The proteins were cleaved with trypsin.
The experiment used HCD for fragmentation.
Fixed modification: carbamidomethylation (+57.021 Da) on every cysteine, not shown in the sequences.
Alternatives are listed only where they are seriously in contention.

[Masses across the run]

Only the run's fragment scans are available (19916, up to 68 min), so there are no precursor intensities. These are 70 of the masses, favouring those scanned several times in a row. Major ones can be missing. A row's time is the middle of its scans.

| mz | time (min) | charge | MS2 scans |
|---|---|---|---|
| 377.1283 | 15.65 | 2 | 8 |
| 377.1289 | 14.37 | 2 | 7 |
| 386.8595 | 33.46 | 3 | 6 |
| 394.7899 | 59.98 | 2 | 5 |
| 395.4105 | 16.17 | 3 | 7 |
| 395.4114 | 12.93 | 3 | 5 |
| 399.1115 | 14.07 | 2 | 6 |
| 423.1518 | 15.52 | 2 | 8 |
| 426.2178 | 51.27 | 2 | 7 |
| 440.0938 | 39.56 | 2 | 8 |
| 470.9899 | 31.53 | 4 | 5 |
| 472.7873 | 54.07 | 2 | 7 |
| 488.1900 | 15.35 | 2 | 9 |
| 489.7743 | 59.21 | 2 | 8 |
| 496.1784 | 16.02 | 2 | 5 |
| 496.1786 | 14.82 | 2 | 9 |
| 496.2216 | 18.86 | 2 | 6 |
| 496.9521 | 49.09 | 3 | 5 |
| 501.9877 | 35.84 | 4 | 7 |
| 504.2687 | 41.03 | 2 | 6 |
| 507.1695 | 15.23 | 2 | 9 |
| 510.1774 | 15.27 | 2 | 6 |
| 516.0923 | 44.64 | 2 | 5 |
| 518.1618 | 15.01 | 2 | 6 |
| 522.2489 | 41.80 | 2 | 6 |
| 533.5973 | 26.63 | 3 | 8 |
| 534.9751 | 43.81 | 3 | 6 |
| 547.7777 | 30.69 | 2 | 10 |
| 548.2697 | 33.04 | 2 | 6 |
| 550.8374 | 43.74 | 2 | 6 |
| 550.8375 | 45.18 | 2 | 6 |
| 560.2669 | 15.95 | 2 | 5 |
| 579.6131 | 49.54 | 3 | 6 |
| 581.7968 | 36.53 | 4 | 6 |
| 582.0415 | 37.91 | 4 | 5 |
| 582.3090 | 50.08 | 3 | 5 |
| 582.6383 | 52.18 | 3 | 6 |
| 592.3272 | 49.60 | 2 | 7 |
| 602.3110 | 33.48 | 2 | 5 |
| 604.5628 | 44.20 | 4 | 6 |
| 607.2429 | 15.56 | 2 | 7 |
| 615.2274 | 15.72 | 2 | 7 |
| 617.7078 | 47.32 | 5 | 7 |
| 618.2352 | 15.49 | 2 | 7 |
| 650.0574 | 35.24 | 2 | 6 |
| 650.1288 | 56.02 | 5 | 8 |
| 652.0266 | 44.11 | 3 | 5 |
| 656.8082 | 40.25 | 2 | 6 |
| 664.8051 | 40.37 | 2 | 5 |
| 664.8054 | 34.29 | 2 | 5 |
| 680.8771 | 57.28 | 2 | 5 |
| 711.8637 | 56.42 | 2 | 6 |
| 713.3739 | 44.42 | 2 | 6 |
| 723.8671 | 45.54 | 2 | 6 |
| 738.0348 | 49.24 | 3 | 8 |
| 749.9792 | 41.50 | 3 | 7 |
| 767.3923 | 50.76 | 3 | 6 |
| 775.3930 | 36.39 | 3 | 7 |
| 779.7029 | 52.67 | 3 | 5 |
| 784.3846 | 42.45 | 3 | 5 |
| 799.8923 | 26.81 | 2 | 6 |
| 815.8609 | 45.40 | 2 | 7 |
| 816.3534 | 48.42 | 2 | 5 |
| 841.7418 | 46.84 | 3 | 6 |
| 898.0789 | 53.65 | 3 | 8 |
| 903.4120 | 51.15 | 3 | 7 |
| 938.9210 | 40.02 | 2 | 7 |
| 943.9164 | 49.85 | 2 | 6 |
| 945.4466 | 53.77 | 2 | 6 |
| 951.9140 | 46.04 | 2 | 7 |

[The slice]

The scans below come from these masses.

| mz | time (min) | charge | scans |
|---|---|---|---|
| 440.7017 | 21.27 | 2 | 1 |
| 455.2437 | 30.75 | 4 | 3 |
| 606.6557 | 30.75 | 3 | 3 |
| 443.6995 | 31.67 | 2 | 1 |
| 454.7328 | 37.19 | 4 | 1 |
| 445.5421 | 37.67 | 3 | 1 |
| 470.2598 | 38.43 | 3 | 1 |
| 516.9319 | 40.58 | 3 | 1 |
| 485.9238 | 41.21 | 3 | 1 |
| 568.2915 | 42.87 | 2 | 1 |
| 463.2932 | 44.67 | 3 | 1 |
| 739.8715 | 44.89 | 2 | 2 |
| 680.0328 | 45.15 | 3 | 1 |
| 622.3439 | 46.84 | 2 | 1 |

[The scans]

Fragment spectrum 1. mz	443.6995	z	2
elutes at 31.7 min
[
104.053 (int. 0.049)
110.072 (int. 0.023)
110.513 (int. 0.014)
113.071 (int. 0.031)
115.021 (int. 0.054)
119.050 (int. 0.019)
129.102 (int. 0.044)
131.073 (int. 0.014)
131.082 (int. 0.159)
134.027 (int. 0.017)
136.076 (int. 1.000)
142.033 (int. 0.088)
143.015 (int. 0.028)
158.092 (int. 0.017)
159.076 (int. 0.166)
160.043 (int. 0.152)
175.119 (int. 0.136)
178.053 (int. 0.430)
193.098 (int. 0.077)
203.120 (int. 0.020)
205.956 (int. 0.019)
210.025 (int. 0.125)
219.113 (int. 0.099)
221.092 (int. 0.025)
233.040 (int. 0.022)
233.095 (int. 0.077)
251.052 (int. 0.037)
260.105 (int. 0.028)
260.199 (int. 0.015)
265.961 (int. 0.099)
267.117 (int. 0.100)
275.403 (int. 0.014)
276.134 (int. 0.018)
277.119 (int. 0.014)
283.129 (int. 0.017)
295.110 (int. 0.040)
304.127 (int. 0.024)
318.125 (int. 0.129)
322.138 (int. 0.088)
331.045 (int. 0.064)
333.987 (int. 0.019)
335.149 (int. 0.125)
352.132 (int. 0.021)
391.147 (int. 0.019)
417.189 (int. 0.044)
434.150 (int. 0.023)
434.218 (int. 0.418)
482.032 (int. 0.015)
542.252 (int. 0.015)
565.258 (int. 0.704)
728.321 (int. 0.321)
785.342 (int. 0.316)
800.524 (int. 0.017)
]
Fragment assignments: 136.076 is Y immonium; 565.258 is y4; 434.218 is y3; 728.321 is y5; 785.342 is y6; 159.076 is b2; 131.082 is a2; 175.119 is y1; 318.125 is y2-NH3; 335.149 is y2; 267.117 is int(YM-CO); 322.138 is b3; 193.098 is int(GY-CO); 104.053 is M immonium; 417.189 is y3-NH3; 295.110 is int(YM); 260.105 is int(VC); 221.092 is int(GY); 304.127 is b3-H2O; 352.132 is int(GYM); 391.147 is int(MVC); 158.092 is y1-NH3; 283.129 is y4++
Putative IDs:
  TGYMVCR	confident, 99%

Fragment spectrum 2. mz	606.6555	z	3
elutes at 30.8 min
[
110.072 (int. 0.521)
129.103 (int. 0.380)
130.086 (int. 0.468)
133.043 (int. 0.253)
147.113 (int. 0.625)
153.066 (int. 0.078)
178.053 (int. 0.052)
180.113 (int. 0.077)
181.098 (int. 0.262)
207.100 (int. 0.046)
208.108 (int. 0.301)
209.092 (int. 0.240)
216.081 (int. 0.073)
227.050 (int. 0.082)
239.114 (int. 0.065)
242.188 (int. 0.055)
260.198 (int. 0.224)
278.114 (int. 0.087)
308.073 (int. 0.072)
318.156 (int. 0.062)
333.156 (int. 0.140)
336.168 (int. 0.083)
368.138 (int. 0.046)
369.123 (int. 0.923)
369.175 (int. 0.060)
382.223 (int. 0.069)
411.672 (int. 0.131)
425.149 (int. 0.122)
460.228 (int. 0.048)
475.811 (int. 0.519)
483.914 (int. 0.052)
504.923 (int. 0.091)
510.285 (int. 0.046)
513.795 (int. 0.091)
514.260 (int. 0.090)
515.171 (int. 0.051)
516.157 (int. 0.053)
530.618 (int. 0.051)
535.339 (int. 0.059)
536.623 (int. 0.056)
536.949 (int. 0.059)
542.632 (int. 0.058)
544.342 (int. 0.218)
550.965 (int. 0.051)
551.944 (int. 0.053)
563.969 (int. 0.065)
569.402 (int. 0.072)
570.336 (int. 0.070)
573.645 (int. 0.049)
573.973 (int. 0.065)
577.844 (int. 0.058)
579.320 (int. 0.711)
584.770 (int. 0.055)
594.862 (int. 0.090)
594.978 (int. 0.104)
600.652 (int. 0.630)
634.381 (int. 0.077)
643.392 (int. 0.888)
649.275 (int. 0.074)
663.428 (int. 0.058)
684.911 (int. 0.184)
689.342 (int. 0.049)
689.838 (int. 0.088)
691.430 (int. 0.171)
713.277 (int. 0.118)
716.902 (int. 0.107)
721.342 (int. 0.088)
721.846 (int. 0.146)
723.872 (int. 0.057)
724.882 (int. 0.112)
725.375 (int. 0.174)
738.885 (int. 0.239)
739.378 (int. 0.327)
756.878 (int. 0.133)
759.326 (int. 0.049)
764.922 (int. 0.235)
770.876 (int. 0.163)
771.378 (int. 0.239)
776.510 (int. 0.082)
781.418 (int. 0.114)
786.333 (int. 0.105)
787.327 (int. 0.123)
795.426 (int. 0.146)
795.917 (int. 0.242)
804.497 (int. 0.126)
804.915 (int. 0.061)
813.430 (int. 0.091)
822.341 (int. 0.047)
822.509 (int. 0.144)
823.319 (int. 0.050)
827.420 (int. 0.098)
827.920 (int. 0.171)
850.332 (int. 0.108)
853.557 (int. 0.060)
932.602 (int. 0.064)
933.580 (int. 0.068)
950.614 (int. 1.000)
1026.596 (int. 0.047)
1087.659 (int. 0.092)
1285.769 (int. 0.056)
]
Fragment assignments: 950.614 is y8; 369.123 is b3-NH3; 643.392 is y11++; 600.652 is prec-H2O+++; 147.113 is y1; 110.072 is H immonium; 475.811 is y8++; 130.086 is y1-NH3; 129.103 is y1-H2O; 208.108 is b2-H2O; 133.043 is C(cam) immonium; 209.092 is b2-NH3; 771.378 is b13-NH3++; 260.198 is y2; 544.342 is y9++; 684.911 is y12-CH4SO++; 691.430 is int(PQRPLV); 827.920 is b14-NH3++; 770.876 is b13-H2O++; 721.846 is b12-NH3++; 713.277 is b6-H2O; 850.332 is b7-H2O; 716.902 is y12++; 827.420 is b14-H2O++; 1087.659 is y9; 594.862 is y10++; 721.342 is b12-H2O++; 336.168 is int(PTH); 634.381 is y11-H2O++; 308.073 is int(CM[Oxidation]); 569.402 is y5; 933.580 is y8-NH3; 563.969 is y14+++; 239.114 is int(TH); 318.156 is int(PTH-H2O); 853.557 is y7; 1285.769 is y11; 242.188 is y2-H2O; 516.157 is b4-NH3; 515.171 is b4-H2O; 368.138 is b3-H2O
Putative IDs:
  QPCM[Oxidation]PTHPQRPLVLK	confident, 99%

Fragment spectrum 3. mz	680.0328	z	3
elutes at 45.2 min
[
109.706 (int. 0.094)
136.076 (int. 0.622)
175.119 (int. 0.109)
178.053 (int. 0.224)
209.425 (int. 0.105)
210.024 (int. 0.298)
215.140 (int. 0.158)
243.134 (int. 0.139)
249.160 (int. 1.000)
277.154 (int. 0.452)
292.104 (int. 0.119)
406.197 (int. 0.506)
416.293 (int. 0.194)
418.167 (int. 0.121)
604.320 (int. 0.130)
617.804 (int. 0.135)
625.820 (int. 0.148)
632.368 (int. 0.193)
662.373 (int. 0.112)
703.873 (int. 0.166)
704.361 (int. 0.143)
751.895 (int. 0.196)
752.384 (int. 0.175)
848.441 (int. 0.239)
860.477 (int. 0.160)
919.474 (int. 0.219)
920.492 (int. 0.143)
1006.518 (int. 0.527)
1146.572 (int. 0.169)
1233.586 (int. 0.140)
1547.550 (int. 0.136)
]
Fragment assignments: 249.160 is a2; 136.076 is Y immonium; 1006.518 is y9; 406.197 is b3; 277.154 is b2; 848.441 is y7; 919.474 is y8; 416.293 is y3; 632.368 is b5; 215.140 is int(EI-CO); 243.134 is int(EI); 175.119 is y1
Putative IDs:
  LYEILGVSRSASESEIKR at M+1	probable, 90%

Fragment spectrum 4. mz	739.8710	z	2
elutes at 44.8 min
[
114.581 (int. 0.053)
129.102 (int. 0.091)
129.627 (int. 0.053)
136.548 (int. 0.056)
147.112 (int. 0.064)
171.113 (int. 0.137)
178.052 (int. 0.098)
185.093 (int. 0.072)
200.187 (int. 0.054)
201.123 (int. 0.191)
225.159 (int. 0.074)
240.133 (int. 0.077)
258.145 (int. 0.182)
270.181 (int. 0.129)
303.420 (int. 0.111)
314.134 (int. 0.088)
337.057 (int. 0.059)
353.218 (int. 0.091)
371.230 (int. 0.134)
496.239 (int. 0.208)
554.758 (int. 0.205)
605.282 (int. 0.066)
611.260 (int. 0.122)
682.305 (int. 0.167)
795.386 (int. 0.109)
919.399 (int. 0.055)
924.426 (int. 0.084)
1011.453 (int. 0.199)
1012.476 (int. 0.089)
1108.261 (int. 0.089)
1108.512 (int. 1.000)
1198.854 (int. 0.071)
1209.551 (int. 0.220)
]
Fragment assignments: 1108.512 is y10; 1209.551 is y11; 496.239 is y4; 554.758 is y10++; 1011.453 is y9; 201.123 is int(VT); 258.145 is y2-H2O; 682.305 is y6; 171.113 is b2; 371.230 is b4; 270.181 is b3; 611.260 is y5; 795.386 is y7; 353.218 is b4-H2O; 129.102 is y1-H2O; 314.134 is int(PSE); 924.426 is y8; 185.093 is int(PS); 605.282 is y11++; 147.112 is y1
Putative IDs:
  LGVTPSEIADGYEK	confident, 99%

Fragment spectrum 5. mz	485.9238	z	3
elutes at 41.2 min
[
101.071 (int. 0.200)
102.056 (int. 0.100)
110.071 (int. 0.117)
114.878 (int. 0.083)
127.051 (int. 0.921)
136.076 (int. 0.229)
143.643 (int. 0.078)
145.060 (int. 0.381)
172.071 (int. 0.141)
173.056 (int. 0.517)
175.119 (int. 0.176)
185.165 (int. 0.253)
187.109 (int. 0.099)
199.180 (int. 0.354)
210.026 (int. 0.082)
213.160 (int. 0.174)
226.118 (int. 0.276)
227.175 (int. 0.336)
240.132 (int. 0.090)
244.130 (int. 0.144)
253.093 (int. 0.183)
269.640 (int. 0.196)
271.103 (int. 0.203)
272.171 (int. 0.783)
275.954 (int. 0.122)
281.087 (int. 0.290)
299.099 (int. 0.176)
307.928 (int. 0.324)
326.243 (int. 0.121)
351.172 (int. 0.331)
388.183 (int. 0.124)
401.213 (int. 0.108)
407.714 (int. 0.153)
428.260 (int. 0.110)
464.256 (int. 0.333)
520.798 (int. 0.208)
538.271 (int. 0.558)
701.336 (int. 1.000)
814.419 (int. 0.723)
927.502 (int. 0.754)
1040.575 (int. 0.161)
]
Fragment assignments: 701.336 is y5; 272.171 is y2; 927.502 is y7; 814.419 is y6; 538.271 is y4; 173.056 is b2; 145.060 is a2; 199.180 is int(IL-CO); 227.175 is int(IL); 464.256 is y7++; 351.172 is y5++; 226.118 is int(GSV-H2O); 185.165 is int(VI-CO); 136.076 is Y immonium; 520.798 is y8++; 269.640 is y4++; 175.119 is y1; 299.099 is b4-H2O; 213.160 is int(VI); 407.714 is y6++; 244.130 is int(GSV); 326.243 is int(VIL); 110.071 is H immonium; 401.213 is y3; 102.056 is E immonium; 187.109 is int(SV)
Putative IDs:
  GDGSVILIYHEPR	confident, 99%

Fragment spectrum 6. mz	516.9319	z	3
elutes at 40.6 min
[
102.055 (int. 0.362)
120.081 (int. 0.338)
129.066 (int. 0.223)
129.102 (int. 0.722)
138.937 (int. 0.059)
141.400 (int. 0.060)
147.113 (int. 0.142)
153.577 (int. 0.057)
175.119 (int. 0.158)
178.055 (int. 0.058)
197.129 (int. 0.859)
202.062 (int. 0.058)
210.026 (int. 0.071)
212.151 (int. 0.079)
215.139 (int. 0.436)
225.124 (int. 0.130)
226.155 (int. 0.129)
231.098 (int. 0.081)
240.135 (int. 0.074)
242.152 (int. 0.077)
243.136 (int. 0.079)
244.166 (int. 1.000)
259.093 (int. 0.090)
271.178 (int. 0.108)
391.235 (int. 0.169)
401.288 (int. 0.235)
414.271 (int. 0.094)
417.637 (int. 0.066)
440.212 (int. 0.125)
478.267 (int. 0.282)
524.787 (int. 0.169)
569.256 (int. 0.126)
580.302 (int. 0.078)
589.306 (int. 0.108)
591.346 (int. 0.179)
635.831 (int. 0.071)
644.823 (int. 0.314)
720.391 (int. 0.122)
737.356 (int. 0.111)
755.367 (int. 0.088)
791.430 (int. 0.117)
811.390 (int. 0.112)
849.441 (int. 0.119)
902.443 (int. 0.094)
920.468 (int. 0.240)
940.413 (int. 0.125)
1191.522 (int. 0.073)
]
Fragment assignments: 244.166 is y2; 129.102 is y1-H2O; 215.139 is a2; 102.055 is a1; 120.081 is F immonium; 644.823 is y11-H2O++; 478.267 is y4; 920.468 is y8; 591.346 is y5; 524.787 is y9++; 391.235 is y3; 147.113 is y1; 225.124 is b2-H2O; 226.155 is y2-H2O; 940.413 is b8-H2O; 720.391 is y6; 849.441 is y7; 811.390 is b7-H2O; 589.306 is y10++; 259.093 is int(EE); 231.098 is int(EE-CO); 243.136 is b2; 580.302 is y10-H2O++
Putative IDs:
  EIEEKAEELSFPK	confident, 99%

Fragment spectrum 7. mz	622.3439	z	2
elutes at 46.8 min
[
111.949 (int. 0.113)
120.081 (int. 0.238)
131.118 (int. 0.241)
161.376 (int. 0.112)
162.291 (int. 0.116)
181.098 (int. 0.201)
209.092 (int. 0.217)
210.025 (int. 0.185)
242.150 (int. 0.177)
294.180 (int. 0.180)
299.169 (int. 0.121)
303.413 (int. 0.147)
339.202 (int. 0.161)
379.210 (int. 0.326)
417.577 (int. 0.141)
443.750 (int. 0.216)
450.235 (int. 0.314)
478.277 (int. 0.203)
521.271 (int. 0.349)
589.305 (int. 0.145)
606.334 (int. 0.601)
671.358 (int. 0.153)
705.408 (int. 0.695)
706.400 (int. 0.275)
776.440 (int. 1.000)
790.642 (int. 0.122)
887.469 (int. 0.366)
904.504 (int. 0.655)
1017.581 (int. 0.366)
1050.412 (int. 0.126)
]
Fragment assignments: 776.440 is y7; 705.408 is y6; 904.504 is y8; 606.334 is y5; 1017.581 is y9; 887.469 is y8-NH3; 521.271 is b5-H2O; 379.210 is y3; 450.235 is b4-H2O; 120.081 is F immonium; 209.092 is b2-H2O; 478.277 is y4; 242.150 is int(IQ); 339.202 is int(PIQ); 589.305 is y5-NH3; 299.169 is int(QAV)
Putative IDs:
  EPIQAVQVFGR	confident, 99%

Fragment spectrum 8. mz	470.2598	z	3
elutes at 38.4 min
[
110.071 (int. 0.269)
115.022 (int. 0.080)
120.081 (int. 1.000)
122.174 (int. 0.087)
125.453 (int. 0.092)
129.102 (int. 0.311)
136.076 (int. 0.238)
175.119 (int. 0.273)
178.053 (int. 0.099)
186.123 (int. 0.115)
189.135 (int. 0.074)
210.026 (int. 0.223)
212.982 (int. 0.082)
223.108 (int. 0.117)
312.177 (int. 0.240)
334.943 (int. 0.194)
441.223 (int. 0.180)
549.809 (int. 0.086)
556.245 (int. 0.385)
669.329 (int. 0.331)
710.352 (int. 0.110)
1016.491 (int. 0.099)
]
Fragment assignments: 120.081 is F immonium; 556.245 is y4; 669.329 is y5; 175.119 is y1; 110.071 is H immonium; 312.177 is y2; 136.076 is Y immonium; 441.223 is y3
Putative IDs:
  KVYSLFLDEHR at M+2	probable, 90%

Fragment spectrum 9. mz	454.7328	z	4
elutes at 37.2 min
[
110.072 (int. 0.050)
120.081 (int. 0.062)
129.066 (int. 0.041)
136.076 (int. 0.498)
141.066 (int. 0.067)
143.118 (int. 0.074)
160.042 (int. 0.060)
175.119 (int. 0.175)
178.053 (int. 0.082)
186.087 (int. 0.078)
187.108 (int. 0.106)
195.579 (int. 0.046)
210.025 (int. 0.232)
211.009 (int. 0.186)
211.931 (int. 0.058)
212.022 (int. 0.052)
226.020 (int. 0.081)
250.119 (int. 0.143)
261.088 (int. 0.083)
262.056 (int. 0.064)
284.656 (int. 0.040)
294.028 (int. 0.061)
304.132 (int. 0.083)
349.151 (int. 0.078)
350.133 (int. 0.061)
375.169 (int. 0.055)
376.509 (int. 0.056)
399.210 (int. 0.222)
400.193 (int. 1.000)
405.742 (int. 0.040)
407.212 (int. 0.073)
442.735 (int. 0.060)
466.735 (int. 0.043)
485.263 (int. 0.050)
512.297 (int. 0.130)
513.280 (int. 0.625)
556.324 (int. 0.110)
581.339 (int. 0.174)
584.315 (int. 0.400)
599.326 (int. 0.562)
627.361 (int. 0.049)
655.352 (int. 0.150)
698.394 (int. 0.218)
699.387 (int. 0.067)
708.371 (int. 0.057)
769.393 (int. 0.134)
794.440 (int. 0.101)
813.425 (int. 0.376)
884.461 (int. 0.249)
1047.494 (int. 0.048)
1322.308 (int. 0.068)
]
Fragment assignments: 400.193 is b4; 513.280 is b5; 599.326 is y5; 136.076 is Y immonium; 584.315 is b6; 813.425 is y7; 884.461 is y8; 399.210 is y3; 698.394 is y6; 175.119 is y1; 655.352 is b7; 769.393 is b8; 512.297 is y4; 556.324 is a6; 187.108 is int(VS); 349.151 is int(ANY); 186.087 is int(AN); 407.212 is y7++; 350.133 is int(YAD); 442.735 is y8++; 110.072 is H immonium; 627.361 is a7; 466.735 is b9++; 129.066 is int(AG)
Putative IDs:
  RAGDIAANYADVSLSHR	confident, 99%

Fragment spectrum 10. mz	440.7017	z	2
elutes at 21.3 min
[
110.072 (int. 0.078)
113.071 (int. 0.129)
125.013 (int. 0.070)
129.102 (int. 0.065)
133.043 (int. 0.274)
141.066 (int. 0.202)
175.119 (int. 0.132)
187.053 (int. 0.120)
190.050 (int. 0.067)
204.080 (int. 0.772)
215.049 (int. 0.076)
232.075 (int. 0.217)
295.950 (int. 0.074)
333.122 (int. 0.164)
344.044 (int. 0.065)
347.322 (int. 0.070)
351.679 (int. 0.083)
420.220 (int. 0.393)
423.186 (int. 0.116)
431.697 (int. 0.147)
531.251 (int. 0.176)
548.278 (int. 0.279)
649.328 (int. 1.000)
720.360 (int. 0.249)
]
Fragment assignments: 649.328 is y6; 204.080 is a2; 420.220 is y4; 548.278 is y5; 133.043 is a1; 720.360 is y7; 232.075 is b2; 531.251 is y5-NH3; 333.122 is b3; 431.697 is prec-H2O++; 175.119 is y1; 351.679 is y7-H2O++
Putative IDs:
  CATQSGTR	confident, 99%

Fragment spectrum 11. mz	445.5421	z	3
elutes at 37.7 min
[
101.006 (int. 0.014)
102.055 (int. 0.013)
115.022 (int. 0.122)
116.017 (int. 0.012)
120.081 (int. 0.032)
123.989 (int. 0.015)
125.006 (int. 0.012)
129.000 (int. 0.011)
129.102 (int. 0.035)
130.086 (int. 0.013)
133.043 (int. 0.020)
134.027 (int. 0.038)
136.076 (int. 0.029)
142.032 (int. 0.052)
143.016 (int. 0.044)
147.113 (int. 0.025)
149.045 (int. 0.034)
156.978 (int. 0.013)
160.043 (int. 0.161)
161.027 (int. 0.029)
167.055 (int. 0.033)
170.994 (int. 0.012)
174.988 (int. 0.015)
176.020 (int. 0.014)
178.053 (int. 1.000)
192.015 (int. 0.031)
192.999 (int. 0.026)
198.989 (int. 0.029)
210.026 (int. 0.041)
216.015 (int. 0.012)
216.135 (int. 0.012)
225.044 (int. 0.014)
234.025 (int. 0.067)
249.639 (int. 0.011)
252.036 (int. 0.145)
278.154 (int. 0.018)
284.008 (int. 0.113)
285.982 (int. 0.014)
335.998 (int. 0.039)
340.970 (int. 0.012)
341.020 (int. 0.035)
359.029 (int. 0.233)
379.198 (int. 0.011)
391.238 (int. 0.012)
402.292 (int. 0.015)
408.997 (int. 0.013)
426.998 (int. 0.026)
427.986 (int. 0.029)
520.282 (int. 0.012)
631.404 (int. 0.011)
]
Fragment assignments: 129.102 is y1-H2O; 120.081 is F immonium; 136.076 is Y immonium; 147.113 is y1; 133.043 is C(cam) immonium; 278.154 is y2; 102.055 is E immonium; 130.086 is y1-NH3; 216.135 is b2; 520.282 is y4; 391.238 is y3; 379.198 is b3
Putative IDs:
  SKYFCEEIMK	probable, 90%

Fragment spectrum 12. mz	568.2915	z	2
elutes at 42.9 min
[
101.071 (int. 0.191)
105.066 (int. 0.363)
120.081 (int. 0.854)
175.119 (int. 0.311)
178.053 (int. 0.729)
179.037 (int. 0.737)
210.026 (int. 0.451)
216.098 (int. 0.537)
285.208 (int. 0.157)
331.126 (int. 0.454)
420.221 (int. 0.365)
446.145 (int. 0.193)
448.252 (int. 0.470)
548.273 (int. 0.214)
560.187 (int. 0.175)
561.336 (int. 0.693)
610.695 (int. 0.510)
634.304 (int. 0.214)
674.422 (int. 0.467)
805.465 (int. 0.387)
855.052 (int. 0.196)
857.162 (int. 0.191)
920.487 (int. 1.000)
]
Fragment assignments: 920.487 is y8; 561.336 is y5; 216.098 is b2; 448.252 is y4; 674.422 is y6; 331.126 is b3; 805.465 is y7; 175.119 is y1; 101.071 is Q immonium
Putative IDs:
  SQDMLLSSVR	confident, 99%

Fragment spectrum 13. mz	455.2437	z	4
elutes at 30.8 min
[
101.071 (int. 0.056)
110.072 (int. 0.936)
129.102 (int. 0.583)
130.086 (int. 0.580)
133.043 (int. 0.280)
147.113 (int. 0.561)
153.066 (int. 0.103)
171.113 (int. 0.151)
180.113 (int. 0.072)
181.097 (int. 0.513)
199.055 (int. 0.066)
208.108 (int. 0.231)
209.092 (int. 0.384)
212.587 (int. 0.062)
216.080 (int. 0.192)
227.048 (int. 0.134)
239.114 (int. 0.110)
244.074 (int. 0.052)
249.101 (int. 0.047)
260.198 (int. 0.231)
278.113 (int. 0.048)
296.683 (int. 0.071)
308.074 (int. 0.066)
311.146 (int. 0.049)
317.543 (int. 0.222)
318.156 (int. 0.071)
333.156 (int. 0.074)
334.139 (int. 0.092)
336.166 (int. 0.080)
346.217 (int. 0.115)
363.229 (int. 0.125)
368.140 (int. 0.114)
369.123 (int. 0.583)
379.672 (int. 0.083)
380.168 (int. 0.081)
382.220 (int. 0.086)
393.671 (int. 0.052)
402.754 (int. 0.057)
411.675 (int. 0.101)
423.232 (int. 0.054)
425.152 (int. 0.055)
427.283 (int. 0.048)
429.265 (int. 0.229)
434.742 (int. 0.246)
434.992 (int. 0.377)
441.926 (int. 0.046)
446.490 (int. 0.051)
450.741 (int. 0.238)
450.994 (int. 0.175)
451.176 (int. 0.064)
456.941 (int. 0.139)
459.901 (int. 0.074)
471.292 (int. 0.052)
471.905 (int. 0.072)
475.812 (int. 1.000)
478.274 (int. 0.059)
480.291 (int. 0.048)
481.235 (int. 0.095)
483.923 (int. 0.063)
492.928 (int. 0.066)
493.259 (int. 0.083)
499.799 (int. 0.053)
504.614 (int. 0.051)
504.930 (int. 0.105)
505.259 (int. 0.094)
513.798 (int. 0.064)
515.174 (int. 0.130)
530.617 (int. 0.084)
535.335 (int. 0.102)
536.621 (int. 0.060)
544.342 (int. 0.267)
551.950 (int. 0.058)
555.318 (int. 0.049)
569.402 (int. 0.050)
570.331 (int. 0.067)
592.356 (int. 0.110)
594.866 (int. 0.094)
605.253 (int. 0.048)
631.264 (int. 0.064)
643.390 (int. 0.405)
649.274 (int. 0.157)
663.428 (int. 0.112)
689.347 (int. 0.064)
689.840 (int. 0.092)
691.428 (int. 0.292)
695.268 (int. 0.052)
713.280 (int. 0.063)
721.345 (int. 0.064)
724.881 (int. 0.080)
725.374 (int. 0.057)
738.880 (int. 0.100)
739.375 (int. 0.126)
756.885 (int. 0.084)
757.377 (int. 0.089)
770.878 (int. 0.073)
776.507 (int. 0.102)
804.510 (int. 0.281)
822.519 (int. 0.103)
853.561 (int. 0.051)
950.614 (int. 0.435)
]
Same neutral mass as scan 2, at another charge and at about the same time. The peaks in common include scan 2's y2, y5, y7, y8, y8++, y9++, y10++ and y11++.
Fragment assignments: 475.812 is y8++; 110.072 is H immonium; 369.123 is b3-NH3; 129.102 is y1-H2O; 130.086 is y1-NH3; 147.113 is y1; 950.614 is y8; 643.390 is y11++; 209.092 is b2-NH3; 691.428 is int(PQRPLV); 133.043 is C(cam) immonium; 544.342 is y9++; 450.741 is prec-H2O++++; 208.108 is b2-H2O; 260.198 is y2; 429.265 is y11+++; 317.543 is y8+++; 450.994 is prec-H2O++++ M+1; 515.174 is b4-H2O; 363.229 is y9+++; 368.140 is b3-H2O; 239.114 is int(TH); 592.356 is int(PQRPL); 594.866 is y10++; 382.220 is int(PQR); 336.166 is int(PTH); 770.878 is b13-H2O++; 318.156 is int(PTH-H2O); 308.074 is int(CM[Oxidation]); 721.345 is b12-H2O++; 713.280 is b6-H2O; 478.274 is y12+++; 101.071 is a1; 423.232 is y14++++; 853.561 is y7; 569.402 is y5; 427.283 is y7++
Putative IDs:
  QPCM[Oxidation]PTHPQRPLVLK	confident, 99%

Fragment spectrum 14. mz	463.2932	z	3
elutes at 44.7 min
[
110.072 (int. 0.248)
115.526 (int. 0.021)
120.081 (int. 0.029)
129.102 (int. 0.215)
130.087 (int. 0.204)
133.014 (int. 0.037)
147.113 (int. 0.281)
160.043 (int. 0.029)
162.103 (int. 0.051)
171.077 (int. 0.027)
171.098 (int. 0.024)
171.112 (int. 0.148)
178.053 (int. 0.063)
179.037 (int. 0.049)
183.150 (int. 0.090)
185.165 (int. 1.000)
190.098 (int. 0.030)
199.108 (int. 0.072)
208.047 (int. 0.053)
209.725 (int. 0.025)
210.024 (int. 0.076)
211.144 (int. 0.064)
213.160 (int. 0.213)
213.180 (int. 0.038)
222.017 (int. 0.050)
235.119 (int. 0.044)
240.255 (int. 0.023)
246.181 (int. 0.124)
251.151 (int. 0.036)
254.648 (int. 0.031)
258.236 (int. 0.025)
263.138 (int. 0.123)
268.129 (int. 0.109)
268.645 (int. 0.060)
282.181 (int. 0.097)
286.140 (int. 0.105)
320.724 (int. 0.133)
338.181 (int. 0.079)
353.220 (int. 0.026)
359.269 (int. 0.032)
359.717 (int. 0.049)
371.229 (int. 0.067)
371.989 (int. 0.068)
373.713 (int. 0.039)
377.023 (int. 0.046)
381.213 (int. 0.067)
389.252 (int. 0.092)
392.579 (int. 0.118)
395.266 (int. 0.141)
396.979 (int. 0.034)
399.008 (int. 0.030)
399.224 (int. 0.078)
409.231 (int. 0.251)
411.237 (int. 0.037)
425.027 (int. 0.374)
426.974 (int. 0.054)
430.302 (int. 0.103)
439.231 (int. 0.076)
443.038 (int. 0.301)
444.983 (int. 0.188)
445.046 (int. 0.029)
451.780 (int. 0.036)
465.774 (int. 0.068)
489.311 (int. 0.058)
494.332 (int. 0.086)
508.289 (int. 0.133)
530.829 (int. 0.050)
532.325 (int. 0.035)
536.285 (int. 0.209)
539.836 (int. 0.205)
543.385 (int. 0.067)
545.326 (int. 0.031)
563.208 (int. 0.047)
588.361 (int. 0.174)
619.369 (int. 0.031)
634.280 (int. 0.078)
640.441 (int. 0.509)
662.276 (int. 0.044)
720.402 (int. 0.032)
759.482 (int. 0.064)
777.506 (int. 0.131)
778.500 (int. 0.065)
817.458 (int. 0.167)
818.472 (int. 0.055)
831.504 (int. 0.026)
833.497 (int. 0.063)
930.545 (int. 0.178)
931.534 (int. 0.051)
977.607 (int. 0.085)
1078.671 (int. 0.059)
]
Fragment assignments: 185.165 is a2; 640.441 is y6; 147.113 is y1; 110.072 is H immonium; 129.102 is y1-H2O; 213.160 is b2; 536.285 is int(PTSLH); 539.836 is y10++; 130.087 is y1-NH3; 588.361 is y11++; 171.112 is int(PT-CO); 395.266 is int(PIAL); 320.724 is y6++; 777.506 is y7; 246.181 is y2; 392.579 is y11+++; 268.129 is int(PTS-H2O); 286.140 is int(PTS); 430.302 is y4; 282.181 is int(PIA); 389.252 is y7++; 183.150 is int(PI-CO); 494.332 is int(PIALV); 977.607 is y9; 338.181 is int(SLH); 399.224 is int(PTSL); 439.231 is int(TSLH); 199.108 is int(PT); 543.385 is y5; 211.144 is int(PI); 1078.671 is y10; 489.311 is y9++; 530.829 is y10-H2O++; 235.119 is int(HP); 251.151 is int(LH); 359.269 is y3
Putative IDs:
  LVPTSLHPIALVK	confident, 99%

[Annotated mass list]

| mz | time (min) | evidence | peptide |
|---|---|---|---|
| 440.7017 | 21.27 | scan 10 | CATQSGTR |
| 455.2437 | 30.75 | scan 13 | QPCM[Oxidation]PTHPQRPLVLK |
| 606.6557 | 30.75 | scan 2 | QPCM[Oxidation]PTHPQRPLVLK |
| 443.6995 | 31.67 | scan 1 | TGYMVCR |
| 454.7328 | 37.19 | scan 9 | RAGDIAANYADVSLSHR |
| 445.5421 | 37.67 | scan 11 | SKYFCEEIMK |
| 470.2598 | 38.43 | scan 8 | KVYSLFLDEHR at M+2 |
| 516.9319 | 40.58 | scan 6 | EIEEKAEELSFPK |
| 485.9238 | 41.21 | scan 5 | GDGSVILIYHEPR |
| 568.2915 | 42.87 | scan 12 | SQDMLLSSVR |
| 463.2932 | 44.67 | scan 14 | LVPTSLHPIALVK |
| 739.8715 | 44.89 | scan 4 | LGVTPSEIADGYEK |
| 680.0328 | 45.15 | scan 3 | LYEILGVSRSASESEIKR at M+1 |
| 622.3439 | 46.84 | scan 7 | EPIQAVQVFGR |